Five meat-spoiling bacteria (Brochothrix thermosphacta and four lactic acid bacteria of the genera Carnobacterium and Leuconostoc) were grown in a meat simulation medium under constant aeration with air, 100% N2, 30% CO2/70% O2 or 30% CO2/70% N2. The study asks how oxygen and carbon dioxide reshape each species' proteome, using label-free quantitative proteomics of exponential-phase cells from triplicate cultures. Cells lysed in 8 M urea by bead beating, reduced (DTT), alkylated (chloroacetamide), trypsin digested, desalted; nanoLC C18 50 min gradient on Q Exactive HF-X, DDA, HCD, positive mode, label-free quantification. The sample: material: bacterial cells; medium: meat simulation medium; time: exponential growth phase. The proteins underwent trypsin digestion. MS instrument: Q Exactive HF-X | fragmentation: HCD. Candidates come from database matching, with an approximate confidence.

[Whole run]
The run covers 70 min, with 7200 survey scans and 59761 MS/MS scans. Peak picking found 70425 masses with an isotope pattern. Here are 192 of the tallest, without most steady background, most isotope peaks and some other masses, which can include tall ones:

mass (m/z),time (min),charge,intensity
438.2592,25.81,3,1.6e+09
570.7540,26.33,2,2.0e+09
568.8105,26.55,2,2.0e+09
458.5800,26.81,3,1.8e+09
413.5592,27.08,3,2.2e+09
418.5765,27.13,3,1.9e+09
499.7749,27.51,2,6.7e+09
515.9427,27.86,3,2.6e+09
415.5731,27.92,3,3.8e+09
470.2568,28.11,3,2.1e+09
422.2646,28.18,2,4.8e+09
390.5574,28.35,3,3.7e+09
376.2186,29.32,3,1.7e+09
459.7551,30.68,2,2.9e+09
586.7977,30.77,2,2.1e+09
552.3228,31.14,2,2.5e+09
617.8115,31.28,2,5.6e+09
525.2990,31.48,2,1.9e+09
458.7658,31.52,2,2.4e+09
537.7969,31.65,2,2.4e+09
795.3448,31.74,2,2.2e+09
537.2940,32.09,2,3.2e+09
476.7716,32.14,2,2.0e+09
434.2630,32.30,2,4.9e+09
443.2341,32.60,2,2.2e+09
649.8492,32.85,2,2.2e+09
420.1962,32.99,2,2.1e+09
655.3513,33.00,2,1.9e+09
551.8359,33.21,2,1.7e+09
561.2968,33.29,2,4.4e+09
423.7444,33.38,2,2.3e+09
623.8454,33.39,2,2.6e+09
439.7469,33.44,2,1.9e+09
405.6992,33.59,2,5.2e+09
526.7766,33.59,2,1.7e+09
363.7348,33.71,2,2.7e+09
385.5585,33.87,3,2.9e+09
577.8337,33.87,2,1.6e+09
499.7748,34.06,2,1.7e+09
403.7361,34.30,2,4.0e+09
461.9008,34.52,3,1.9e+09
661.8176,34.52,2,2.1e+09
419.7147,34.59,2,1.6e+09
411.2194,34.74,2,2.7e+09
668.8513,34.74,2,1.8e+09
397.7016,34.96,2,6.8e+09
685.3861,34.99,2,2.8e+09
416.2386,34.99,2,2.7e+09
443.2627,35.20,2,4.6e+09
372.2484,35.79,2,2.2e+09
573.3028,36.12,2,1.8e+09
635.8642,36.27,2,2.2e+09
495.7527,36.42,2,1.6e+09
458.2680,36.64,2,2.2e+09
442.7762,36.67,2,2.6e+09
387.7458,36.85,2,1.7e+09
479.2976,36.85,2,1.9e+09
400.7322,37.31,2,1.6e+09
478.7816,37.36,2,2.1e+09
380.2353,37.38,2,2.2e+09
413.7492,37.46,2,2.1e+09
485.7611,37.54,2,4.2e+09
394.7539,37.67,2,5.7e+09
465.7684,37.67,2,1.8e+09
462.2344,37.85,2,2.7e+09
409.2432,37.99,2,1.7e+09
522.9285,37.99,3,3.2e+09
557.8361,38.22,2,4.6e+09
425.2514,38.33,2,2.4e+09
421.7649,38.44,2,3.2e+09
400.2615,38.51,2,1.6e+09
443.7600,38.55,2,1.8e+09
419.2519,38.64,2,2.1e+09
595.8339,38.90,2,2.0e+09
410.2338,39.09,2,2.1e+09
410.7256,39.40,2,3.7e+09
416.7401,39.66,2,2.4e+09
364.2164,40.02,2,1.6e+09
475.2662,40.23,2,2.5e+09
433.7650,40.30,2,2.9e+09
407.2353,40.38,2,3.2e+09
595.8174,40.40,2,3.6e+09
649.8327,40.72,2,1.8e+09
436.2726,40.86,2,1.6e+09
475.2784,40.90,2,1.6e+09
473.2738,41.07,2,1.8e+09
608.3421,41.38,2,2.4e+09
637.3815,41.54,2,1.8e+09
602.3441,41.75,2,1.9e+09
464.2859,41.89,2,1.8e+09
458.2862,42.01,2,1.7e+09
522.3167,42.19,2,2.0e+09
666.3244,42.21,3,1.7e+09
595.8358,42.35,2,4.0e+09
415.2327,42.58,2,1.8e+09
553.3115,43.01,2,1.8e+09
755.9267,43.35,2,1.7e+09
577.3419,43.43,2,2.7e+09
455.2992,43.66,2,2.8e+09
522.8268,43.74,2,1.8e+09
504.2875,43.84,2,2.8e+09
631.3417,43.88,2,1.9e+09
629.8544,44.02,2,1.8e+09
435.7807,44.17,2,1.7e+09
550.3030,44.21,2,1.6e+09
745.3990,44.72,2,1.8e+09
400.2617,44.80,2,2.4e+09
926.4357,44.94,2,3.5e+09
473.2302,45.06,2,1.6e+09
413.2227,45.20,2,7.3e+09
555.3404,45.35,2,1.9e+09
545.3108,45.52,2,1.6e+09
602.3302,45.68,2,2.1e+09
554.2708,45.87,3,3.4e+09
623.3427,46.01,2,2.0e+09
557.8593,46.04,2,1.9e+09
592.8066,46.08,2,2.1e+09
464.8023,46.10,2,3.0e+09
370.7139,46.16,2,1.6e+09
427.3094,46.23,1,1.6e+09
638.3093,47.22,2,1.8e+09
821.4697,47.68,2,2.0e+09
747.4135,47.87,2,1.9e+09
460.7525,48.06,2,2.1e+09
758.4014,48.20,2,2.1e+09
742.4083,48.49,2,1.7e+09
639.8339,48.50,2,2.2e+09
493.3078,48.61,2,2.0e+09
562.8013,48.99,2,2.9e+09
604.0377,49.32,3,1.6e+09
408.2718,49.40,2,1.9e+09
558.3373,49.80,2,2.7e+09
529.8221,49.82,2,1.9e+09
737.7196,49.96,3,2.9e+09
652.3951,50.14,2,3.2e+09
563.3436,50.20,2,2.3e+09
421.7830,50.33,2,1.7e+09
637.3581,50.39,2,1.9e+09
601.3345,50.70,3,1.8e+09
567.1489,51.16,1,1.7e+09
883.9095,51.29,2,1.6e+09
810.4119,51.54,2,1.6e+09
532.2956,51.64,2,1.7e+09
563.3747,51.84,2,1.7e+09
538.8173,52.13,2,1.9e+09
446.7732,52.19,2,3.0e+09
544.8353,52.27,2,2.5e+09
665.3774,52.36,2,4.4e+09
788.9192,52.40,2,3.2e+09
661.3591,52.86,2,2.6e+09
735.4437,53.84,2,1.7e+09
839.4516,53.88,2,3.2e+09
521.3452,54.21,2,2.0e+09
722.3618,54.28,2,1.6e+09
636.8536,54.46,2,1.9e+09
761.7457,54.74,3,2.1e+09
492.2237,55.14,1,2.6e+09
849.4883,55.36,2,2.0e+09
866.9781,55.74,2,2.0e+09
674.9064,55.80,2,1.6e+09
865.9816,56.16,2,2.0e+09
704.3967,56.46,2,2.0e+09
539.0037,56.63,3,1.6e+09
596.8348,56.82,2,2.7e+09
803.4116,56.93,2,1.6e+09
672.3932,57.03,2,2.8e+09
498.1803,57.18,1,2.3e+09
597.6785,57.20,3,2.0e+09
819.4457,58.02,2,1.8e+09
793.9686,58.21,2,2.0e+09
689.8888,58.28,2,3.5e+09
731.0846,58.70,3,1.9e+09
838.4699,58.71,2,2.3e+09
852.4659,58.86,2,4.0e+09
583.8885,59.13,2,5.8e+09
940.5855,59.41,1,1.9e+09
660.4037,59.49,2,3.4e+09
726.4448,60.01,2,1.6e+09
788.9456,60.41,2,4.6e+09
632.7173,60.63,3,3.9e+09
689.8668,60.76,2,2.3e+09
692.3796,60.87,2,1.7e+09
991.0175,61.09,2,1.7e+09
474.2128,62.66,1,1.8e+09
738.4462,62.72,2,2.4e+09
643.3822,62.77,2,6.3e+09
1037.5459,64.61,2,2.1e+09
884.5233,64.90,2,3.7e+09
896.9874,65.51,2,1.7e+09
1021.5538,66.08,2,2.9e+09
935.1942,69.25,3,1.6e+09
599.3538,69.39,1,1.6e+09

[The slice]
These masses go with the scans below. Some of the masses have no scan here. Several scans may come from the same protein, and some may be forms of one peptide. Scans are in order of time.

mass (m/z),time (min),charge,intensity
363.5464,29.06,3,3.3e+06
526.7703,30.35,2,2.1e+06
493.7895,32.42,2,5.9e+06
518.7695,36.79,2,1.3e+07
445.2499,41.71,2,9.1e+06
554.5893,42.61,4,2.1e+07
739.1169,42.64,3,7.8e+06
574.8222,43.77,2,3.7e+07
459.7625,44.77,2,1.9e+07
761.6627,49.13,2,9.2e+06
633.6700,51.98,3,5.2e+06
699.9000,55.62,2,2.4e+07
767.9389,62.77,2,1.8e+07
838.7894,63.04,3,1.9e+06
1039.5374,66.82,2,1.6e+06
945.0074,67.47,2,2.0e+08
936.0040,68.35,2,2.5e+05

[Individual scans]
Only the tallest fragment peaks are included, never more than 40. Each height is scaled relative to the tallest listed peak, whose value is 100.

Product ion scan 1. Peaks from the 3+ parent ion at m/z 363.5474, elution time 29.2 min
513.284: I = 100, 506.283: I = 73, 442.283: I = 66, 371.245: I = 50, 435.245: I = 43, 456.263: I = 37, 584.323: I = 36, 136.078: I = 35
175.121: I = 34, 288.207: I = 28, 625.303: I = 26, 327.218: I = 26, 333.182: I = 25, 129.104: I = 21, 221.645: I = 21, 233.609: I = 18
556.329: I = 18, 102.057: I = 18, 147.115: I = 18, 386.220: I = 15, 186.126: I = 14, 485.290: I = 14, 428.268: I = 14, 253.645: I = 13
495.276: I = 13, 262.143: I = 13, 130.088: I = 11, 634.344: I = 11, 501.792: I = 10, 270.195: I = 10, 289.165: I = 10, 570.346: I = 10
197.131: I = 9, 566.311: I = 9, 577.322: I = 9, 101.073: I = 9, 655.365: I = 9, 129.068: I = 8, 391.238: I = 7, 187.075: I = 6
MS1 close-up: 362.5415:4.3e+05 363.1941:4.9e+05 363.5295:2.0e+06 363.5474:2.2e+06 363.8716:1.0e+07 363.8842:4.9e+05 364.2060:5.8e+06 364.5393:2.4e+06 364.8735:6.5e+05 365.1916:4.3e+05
Candidate sequences:
1) KVYPETPVR (confidence 65%)
Annotated peaks:
m/z 136.078: Imm-Y
m/z 175.121: y1
m/z 186.126: y3^2+
m/z 371.245: y3
m/z 391.238: b3

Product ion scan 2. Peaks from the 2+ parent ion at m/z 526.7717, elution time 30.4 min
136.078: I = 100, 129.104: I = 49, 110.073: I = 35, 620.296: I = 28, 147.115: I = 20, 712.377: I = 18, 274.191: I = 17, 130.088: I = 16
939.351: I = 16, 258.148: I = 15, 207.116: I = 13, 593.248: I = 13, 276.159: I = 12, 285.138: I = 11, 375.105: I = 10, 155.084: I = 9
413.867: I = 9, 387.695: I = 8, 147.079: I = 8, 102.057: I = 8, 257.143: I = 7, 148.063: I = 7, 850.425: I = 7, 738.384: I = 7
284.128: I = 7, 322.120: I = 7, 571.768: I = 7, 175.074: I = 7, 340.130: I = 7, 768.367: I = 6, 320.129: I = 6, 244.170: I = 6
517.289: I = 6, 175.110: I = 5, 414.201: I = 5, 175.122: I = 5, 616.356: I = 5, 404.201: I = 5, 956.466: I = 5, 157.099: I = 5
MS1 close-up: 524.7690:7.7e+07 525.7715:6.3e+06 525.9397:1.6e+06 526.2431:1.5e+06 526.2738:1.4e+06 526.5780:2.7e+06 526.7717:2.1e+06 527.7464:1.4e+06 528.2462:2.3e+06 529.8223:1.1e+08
Candidate sequences:
1) TTSM(+15.99)VLC(+57.02)PK (confidence 90%)
Annotated peaks:
m/z 129.104: y1-H2O
m/z 130.088: y1-NH3
m/z 147.115: y1
m/z 175.110: a2
m/z 244.170: y2
m/z 404.201: y3
m/z 517.289: y4
m/z 616.356: y5
m/z 850.425: y7

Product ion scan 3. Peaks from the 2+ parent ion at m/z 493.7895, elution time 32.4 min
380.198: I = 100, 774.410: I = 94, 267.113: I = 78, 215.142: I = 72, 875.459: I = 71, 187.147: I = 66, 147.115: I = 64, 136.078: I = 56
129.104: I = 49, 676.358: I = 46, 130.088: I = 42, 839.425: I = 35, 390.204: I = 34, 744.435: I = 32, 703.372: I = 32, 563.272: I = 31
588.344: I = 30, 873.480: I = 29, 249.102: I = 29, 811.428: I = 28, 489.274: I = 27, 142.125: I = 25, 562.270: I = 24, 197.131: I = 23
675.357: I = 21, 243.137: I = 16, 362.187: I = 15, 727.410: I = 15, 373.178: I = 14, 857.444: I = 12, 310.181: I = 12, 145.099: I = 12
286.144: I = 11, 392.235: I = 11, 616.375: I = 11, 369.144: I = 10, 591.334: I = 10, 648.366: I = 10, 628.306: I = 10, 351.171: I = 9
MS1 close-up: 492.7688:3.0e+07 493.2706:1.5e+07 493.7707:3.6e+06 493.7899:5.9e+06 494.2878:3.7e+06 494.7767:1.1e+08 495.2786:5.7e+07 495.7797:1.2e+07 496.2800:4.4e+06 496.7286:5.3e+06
Candidate sequences:
1) IEQEQLVK (confidence 99%)
Annotated peaks:
m/z 129.104: y1-H2O
m/z 130.088: y1-NH3
m/z 147.115: y1
m/z 215.142: a2
m/z 243.137: b2
m/z 616.375: y5
m/z 628.306: b5
m/z 727.410: y6-NH3
m/z 744.435: y6
m/z 873.480: y7

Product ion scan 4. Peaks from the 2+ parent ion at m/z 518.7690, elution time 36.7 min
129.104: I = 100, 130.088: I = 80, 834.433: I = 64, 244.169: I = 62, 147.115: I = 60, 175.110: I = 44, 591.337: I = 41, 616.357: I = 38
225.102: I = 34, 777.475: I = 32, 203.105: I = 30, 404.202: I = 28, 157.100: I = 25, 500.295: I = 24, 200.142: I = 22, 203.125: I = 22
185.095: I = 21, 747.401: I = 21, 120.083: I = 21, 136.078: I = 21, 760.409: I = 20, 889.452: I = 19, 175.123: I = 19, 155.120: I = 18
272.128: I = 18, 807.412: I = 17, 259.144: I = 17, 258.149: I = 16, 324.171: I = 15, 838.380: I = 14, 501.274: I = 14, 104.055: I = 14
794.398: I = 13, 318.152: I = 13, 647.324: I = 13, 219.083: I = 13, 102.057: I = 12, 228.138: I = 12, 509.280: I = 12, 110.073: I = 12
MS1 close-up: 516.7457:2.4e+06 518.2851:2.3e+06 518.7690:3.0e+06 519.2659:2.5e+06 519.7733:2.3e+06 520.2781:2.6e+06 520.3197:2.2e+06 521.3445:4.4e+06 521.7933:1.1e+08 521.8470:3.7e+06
Compared with scan 2, the neutral mass is about 16.01 Da lighter. The peaks in common include that scan's y1, y2, y3 and y5. Shifted by that mass: that scan's y7 to 834.433.
Candidate sequences:
1) TTSMVLC(+57.02)PK (confidence 99%)
Annotated peaks:
m/z 104.055: Imm-M
m/z 129.104: y1-H2O
m/z 130.088: y1-NH3
m/z 147.115: y1
m/z 175.110: a2
m/z 185.095: b2-H2O
m/z 203.105: b2
m/z 219.083: SM internal
m/z 244.169: y2
m/z 272.128: b3-H2O
m/z 318.152: SMV internal
m/z 404.202: y3
m/z 616.357: y5
m/z 747.401: y6
m/z 834.433: y7

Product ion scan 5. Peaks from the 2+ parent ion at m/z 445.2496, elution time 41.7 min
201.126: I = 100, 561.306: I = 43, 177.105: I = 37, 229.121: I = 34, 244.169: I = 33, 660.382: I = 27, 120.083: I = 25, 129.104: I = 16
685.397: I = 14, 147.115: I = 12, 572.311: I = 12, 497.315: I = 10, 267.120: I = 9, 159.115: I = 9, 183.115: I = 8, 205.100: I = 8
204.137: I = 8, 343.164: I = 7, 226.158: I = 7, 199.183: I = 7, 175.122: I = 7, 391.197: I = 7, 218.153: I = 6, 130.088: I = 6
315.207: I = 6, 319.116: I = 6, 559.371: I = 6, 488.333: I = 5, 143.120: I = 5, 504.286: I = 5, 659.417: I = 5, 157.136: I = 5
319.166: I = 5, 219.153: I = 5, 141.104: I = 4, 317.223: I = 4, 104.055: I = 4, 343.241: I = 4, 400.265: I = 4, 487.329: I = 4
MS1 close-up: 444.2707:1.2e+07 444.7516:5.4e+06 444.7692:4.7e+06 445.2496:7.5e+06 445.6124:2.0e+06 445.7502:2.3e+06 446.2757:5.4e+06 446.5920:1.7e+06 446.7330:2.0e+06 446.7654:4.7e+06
Candidate sequences:
1) GFINDVPK (confidence 90%)
Annotated peaks:
m/z 120.083: Imm-F
m/z 129.104: y1-H2O
m/z 130.088: y1-NH3
m/z 147.115: y1
m/z 177.105: a2
m/z 205.100: b2
m/z 226.158: y2-H2O
m/z 244.169: y2
m/z 343.164: IND internal
m/z 343.241: y3
m/z 572.311: y5
m/z 685.397: y6

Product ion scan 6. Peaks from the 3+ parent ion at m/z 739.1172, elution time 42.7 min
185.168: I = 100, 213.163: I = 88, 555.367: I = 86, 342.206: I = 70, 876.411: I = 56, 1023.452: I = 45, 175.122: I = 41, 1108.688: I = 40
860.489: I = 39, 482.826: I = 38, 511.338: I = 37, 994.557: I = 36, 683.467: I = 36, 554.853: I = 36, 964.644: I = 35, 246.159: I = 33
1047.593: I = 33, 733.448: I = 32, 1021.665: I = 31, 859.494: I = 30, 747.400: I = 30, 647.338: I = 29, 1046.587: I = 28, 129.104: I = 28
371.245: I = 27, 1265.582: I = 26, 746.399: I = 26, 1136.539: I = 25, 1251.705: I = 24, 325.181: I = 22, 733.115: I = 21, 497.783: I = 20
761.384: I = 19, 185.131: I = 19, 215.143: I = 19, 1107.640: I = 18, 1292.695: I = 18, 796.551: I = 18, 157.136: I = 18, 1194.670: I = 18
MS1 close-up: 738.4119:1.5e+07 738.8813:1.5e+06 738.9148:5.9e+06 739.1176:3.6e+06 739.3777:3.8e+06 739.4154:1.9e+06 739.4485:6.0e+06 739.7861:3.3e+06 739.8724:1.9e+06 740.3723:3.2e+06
Candidate sequences:
1) RPVIANQTGGLSGPAIKPVAIR (confidence 90%)
Annotated peaks:
m/z 175.122: y1
m/z 482.826: y9^2+
m/z 497.783: b10^2+
m/z 511.338: y10^2+
m/z 554.853: y11^2+
m/z 555.367: y5
m/z 683.467: y6
m/z 733.115: p-H2O^3+
m/z 733.448: p-NH3^3+
m/z 796.551: y7
m/z 964.644: y9
m/z 994.557: b10
m/z 1021.665: y10
m/z 1107.640: b11
m/z 1194.670: b12
m/z 1251.705: b13

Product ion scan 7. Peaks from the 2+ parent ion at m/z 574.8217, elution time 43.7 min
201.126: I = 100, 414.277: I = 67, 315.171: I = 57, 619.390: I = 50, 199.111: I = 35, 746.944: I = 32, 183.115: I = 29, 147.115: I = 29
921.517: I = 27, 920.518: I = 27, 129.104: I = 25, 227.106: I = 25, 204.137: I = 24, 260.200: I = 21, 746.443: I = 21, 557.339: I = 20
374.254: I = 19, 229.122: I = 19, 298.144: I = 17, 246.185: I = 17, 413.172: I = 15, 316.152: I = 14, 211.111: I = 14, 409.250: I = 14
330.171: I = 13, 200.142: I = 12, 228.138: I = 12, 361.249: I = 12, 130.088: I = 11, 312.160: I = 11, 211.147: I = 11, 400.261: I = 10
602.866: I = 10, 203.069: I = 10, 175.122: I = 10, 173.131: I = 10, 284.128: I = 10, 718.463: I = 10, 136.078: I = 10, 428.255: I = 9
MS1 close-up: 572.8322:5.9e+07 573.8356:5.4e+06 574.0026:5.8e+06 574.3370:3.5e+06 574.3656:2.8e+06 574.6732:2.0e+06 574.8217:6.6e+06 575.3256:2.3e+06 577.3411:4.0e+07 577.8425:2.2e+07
Candidate sequences:
1) EVSDVPIYVK (confidence 99%)
Annotated peaks:
m/z 129.104: y1-H2O
m/z 130.088: y1-NH3
m/z 136.078: Imm-Y
m/z 147.115: y1
m/z 201.126: a2
m/z 211.111: b2-H2O
m/z 229.122: b2
m/z 246.185: y2
m/z 298.144: b3-H2O
m/z 312.160: DVP internal
m/z 316.152: b3
m/z 409.250: y3
m/z 413.172: b4-H2O
m/z 619.390: y5
m/z 718.463: y6
m/z 920.518: y8
m/z 921.517: y8 isotope

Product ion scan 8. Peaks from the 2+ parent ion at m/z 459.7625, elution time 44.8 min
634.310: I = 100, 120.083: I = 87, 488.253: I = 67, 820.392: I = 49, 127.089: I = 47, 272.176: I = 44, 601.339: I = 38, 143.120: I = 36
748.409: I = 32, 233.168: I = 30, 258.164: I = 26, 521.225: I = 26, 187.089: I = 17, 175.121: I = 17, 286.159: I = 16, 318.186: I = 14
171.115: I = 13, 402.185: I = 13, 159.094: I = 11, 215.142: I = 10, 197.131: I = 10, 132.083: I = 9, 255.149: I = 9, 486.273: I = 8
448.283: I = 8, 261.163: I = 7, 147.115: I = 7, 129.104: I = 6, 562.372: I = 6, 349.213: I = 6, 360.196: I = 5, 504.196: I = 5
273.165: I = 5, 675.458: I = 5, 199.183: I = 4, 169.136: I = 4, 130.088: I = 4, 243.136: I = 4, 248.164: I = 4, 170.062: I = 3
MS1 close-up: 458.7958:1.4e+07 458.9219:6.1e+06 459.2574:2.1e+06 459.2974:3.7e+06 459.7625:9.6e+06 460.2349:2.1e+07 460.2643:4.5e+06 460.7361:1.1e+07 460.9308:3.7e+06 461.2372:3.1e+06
Candidate sequences:
1) GLFISEPR (confidence 99%)
Annotated peaks:
m/z 120.083: Imm-F
m/z 143.120: a2
m/z 171.115: b2
m/z 175.121: y1
m/z 233.168: LF-CO internal
m/z 255.149: y2-NH3
m/z 261.163: LF internal
m/z 272.176: y2
m/z 318.186: b3
m/z 488.253: y4
m/z 601.339: y5
m/z 748.409: y6

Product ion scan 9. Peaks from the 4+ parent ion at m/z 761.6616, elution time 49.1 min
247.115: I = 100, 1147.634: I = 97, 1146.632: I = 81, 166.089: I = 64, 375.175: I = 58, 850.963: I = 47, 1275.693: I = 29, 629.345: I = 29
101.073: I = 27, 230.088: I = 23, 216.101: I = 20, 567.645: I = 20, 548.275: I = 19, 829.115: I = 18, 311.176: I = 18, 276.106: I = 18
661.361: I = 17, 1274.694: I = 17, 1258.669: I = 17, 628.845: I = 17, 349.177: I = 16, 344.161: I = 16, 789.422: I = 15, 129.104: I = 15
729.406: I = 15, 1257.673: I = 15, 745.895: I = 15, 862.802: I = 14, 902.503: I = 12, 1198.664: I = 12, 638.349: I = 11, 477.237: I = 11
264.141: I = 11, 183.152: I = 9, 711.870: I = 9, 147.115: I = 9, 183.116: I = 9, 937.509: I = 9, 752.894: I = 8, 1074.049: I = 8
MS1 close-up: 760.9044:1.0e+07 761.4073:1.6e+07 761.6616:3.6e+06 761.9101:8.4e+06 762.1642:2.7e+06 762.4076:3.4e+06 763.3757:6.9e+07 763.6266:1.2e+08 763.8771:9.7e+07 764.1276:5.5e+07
Candidate sequences:
1) TNQLTPLKDETTPLNTFAERPLTQGEK via the M+1 peak (confidence 90%)
Annotated peaks:
m/z 101.073: Imm-Q
m/z 129.104: y1-H2O
m/z 147.115: y1
m/z 216.101: b2
m/z 344.161: b3
m/z 567.645: y15^3+
m/z 629.345: y11-H2O^2+
m/z 638.349: y11^2+
m/z 711.870: b13-NH3^2+
m/z 745.895: y13^2+
m/z 829.115: y22^3+
m/z 850.963: y15^2+
m/z 862.802: y23^3+
m/z 1074.049: y19^2+
m/z 1257.673: y11-H2O
m/z 1258.669: y11-NH3
m/z 1275.693: y11

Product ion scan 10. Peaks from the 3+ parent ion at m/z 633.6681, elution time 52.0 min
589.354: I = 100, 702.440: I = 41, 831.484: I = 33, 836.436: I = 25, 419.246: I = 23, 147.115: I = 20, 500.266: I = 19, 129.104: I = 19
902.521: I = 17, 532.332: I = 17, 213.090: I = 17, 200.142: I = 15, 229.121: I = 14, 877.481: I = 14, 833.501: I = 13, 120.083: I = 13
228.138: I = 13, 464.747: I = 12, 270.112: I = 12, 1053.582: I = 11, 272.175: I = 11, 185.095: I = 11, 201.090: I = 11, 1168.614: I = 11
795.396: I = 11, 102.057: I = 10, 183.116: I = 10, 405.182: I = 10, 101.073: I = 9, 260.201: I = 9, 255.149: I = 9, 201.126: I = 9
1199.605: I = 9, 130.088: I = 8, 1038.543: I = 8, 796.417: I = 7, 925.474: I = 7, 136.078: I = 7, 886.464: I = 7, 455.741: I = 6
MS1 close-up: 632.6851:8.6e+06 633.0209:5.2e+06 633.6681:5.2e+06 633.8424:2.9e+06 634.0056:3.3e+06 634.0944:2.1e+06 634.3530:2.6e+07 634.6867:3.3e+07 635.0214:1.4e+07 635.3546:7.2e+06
Candidate sequences:
1) GAVGGMLAHEVPYEELVK (confidence 60%)
Annotated peaks:
m/z 101.073: a2
m/z 130.088: y1-NH3
m/z 136.078: Imm-Y
m/z 147.115: y1
m/z 200.142: a3
m/z 228.138: b3
m/z 836.436: y15^2+
m/z 877.481: y7

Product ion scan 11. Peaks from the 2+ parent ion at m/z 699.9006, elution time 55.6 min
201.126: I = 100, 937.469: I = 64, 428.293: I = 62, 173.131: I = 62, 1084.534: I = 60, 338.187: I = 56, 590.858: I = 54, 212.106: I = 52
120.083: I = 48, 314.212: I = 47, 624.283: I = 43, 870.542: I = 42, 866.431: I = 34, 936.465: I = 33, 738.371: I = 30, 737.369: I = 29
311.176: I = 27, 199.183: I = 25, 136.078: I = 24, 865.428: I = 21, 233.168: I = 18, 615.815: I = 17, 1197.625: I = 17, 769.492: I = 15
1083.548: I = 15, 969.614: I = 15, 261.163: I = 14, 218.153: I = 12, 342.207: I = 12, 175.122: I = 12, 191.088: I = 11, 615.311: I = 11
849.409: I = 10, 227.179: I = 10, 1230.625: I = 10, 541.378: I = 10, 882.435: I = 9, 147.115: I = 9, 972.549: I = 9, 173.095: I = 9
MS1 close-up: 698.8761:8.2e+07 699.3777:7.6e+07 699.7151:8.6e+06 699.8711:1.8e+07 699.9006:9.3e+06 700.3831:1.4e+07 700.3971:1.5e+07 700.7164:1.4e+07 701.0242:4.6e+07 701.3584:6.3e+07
Candidate sequences:
1) MSPNVTDIIPIAK (confidence 99%)
Annotated peaks:
m/z 147.115: y1
m/z 191.088: a2
m/z 201.126: y2-NH3
m/z 218.153: y2
m/z 311.176: PNV internal
m/z 314.212: y3-NH3
m/z 342.207: DII internal
m/z 428.293: y4
m/z 541.378: y5
m/z 590.858: y11^2+
m/z 769.492: y7
m/z 870.542: y8
m/z 969.614: y9
Further peaks fit a co-eluting peptide: SLLFAQLGNDYR (2+, m/z 698.88): y1 175.122, y2 338.187, y5 624.283, y6 737.369, y7 865.428, y8 936.465

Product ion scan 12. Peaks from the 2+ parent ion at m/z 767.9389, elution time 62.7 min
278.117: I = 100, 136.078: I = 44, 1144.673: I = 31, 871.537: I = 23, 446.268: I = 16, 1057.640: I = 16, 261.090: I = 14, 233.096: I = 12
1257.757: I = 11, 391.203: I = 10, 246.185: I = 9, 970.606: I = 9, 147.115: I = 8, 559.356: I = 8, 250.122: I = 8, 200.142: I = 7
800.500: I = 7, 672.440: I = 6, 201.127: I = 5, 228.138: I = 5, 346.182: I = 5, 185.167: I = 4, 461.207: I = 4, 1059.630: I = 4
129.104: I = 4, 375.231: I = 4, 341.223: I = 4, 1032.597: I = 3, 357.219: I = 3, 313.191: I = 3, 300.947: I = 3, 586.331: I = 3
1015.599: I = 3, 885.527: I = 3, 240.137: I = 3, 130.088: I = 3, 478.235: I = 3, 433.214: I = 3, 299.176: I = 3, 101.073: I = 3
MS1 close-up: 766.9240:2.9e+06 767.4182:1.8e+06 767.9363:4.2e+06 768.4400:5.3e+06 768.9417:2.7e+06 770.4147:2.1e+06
Candidate sequences:
1) YNISSVAQLIAEVK (confidence 99%)
Annotated peaks:
m/z 101.073: Imm-Q
m/z 129.104: y1-H2O
m/z 130.088: y1-NH3
m/z 136.078: Imm-Y
m/z 147.115: y1
m/z 200.142: NI-CO internal
m/z 201.127: IS internal
m/z 228.138: NI internal
m/z 246.185: y2
m/z 250.122: a2
m/z 261.090: b2-NH3
m/z 278.117: b2
m/z 299.176: VAQ internal
m/z 313.191: AQL internal
m/z 357.219: y3-H2O
m/z 375.231: y3
m/z 391.203: b3
m/z 446.268: y4
m/z 461.207: b4-NH3
m/z 478.235: b4
m/z 559.356: y5
m/z 672.440: y6
m/z 800.500: y7
m/z 871.537: y8
m/z 970.606: y9
m/z 1057.640: y10
m/z 1144.673: y11
m/z 1257.757: y12

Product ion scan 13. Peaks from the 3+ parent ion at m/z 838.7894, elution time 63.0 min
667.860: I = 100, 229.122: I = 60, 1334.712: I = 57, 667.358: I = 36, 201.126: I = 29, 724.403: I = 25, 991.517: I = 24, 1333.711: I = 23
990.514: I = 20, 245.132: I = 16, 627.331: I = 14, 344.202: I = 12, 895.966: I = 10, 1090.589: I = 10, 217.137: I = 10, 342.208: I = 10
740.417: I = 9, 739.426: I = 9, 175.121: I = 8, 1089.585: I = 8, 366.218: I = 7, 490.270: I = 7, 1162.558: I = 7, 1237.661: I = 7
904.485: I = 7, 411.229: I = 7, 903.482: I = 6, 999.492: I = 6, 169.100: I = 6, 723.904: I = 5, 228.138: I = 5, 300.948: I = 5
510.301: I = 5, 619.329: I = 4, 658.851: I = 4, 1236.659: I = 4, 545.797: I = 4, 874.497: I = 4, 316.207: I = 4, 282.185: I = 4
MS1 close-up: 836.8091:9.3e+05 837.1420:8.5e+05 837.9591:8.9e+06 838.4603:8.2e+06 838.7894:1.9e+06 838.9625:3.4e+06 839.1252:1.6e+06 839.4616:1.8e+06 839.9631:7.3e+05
Candidate sequences:
1) LTPALEVPATFLVYGAAC(+57.02)IHQSR (confidence 60%)
Annotated peaks:
m/z 175.121: y1
m/z 874.497: b9-H2O
m/z 895.966: y16^2+
m/z 999.492: y9
m/z 1162.558: y10

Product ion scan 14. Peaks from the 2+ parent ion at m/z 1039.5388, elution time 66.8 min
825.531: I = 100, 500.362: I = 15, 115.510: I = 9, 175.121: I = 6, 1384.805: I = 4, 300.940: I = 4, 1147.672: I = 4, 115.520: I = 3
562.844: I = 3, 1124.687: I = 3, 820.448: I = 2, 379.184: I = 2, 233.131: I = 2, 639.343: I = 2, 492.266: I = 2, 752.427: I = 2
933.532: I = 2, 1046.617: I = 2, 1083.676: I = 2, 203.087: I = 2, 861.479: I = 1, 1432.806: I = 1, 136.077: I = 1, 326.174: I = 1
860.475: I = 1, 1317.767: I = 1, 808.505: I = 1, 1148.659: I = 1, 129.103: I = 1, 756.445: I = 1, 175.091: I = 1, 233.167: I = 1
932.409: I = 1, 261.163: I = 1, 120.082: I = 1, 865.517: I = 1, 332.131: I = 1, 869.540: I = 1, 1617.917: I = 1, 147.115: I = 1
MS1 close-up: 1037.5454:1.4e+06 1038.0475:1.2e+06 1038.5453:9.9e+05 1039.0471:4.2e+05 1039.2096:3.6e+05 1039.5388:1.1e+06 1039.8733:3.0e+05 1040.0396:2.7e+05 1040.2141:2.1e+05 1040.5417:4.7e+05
Candidate sequences:
1) AMEEGGADGLTLINTLLGM(+15.99)R (confidence 90%)
Annotated peaks:
m/z 175.091: a2
m/z 175.121: y1
m/z 203.087: b2
m/z 332.131: b3
m/z 379.184: y3
m/z 492.266: y4
m/z 752.427: y14^2+
m/z 756.445: y7-CH4SO
m/z 820.448: y7
m/z 933.532: y8
m/z 1046.617: y9
m/z 1147.672: y10
m/z 1317.767: y12
m/z 1432.806: y13

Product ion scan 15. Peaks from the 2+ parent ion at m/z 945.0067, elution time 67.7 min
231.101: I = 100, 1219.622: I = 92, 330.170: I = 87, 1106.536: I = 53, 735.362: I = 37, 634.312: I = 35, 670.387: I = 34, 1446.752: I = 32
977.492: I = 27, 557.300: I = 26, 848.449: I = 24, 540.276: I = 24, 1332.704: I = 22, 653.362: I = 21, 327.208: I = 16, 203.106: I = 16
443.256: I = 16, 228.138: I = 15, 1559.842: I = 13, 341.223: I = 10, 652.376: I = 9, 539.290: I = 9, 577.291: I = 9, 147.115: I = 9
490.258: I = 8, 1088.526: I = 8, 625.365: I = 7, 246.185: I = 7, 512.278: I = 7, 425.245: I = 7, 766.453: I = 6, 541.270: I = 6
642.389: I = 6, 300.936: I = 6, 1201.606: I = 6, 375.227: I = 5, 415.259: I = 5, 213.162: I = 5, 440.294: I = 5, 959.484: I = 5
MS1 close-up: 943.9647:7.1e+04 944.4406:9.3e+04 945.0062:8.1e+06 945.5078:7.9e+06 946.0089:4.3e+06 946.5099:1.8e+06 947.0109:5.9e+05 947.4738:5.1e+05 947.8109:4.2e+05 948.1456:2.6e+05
Candidate sequences:
1) TEVLNILEELTGSDEVK (confidence 99%)
Annotated peaks:
m/z 147.115: y1
m/z 203.106: a2
m/z 213.162: VL internal
m/z 228.138: LN internal
m/z 231.101: b2
m/z 246.185: y2
m/z 327.208: VLN internal
m/z 330.170: b3
m/z 341.223: LNI internal
m/z 375.227: y3
m/z 415.259: a4
m/z 425.245: b4-H2O
m/z 440.294: VLNI internal
m/z 443.256: b4
m/z 490.258: y4
m/z 539.290: b5-H2O
m/z 540.276: b5-NH3
m/z 557.300: b5
m/z 577.291: y5
m/z 634.312: y6
m/z 642.389: a6
m/z 652.376: b6-H2O
m/z 653.362: b6-NH3
m/z 670.387: b6
m/z 735.362: y7
m/z 848.449: y8
m/z 959.484: y9-H2O
m/z 977.492: y9
m/z 1088.526: y10-H2O
m/z 1106.536: y10
m/z 1201.606: y11-H2O
m/z 1219.622: y11
m/z 1332.704: y12
m/z 1446.752: y13
m/z 1559.842: y14

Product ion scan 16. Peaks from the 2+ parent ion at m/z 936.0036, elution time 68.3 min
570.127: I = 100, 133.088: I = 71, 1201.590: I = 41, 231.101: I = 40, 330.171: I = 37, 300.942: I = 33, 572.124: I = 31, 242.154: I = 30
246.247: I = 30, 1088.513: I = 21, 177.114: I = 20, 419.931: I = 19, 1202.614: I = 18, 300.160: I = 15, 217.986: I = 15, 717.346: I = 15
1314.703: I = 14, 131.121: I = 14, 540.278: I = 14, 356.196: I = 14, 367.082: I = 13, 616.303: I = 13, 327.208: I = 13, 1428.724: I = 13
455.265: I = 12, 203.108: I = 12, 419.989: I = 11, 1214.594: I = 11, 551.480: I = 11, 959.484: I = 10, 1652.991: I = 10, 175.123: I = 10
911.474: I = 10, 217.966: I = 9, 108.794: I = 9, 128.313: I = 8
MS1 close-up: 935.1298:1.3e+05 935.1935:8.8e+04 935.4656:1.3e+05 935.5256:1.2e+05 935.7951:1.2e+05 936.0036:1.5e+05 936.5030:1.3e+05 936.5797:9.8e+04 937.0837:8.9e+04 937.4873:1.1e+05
Candidate sequences:
1) TEVLNILEELTGSD(-18.01)EVK (confidence 40%)
2) TEVLNILEELTGS(-18.01)DEVK (confidence 25%)
3) TEVLNILEELTGSDE(-18.01)VK (confidence 20%)
Annotated peaks (first sequence):
m/z 203.108: a2
m/z 231.101: b2
m/z 327.208: VLN internal
m/z 330.171: b3
m/z 540.278: b5-NH3
m/z 616.303: y6
m/z 717.346: y7
m/z 959.484: y9
m/z 1088.513: y10
m/z 1201.590: y11
m/z 1314.703: y12
m/z 1428.724: y13

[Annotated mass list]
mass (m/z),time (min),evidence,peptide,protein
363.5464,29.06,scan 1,KVYPETPVR (uncertain),"arxR, if the peptide is right"
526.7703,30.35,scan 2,TTSM(+15.99)VLC(+57.02)PK,arxR
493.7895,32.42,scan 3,IEQEQLVK,yrrN
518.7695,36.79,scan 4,TTSMVLC(+57.02)PK,arxR
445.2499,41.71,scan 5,GFINDVPK,Sialate O-acetylesterase (A0A1D2LYL3)
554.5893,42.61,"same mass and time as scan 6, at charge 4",RPVIANQTGGLSGPAIKPVAIR,pyrD
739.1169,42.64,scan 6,RPVIANQTGGLSGPAIKPVAIR,pyrD
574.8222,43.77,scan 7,EVSDVPIYVK,pyrD
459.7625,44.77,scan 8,GLFISEPR,yrrN
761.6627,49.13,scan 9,TNQLTPLKDETTPLNTFAERPLTQGEK via the M+1 peak,Sialate O-acetylesterase (A0A1D2LYL3)
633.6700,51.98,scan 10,GAVGGMLAHEVPYEELVK (uncertain),"yrrN, if the peptide is right"
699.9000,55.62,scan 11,MSPNVTDIIPIAK,pyrD
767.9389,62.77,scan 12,YNISSVAQLIAEVK,pyrD
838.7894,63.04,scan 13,LTPALEVPATFLVYGAAC(+57.02)IHQSR (uncertain),"yrrN, if the peptide is right"
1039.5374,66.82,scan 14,AMEEGGADGLTLINTLLGM(+15.99)R,pyrD
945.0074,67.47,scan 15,TEVLNILEELTGSDEVK,dltC
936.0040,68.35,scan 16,TEVLNILEELTGSD(-18.01)EVK (site uncertain),dltC

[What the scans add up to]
- Scans 3 and 8: 2 peptides of Peptidase U32 (yrrN, A0A1D2L7X8). These scans cover residues 43-50 and 193-200 of its 306 residues. Scans 10 and 13 may belong here too.
- Scans 5 and 9: 2 peptides of Sialate O-acetylesterase (CNY62_00495, A0A1D2LYL3). These scans cover residues 17-24 and 228-254 of its 282 residues.
- Scans 6, 7, 11, 12 and 14: 5 peptides of Dihydroorotate dehydrogenase (pyrD, A0A1D2LED0). These scans cover residues 157-199, 206-227 and 290-303 of its 308 residues.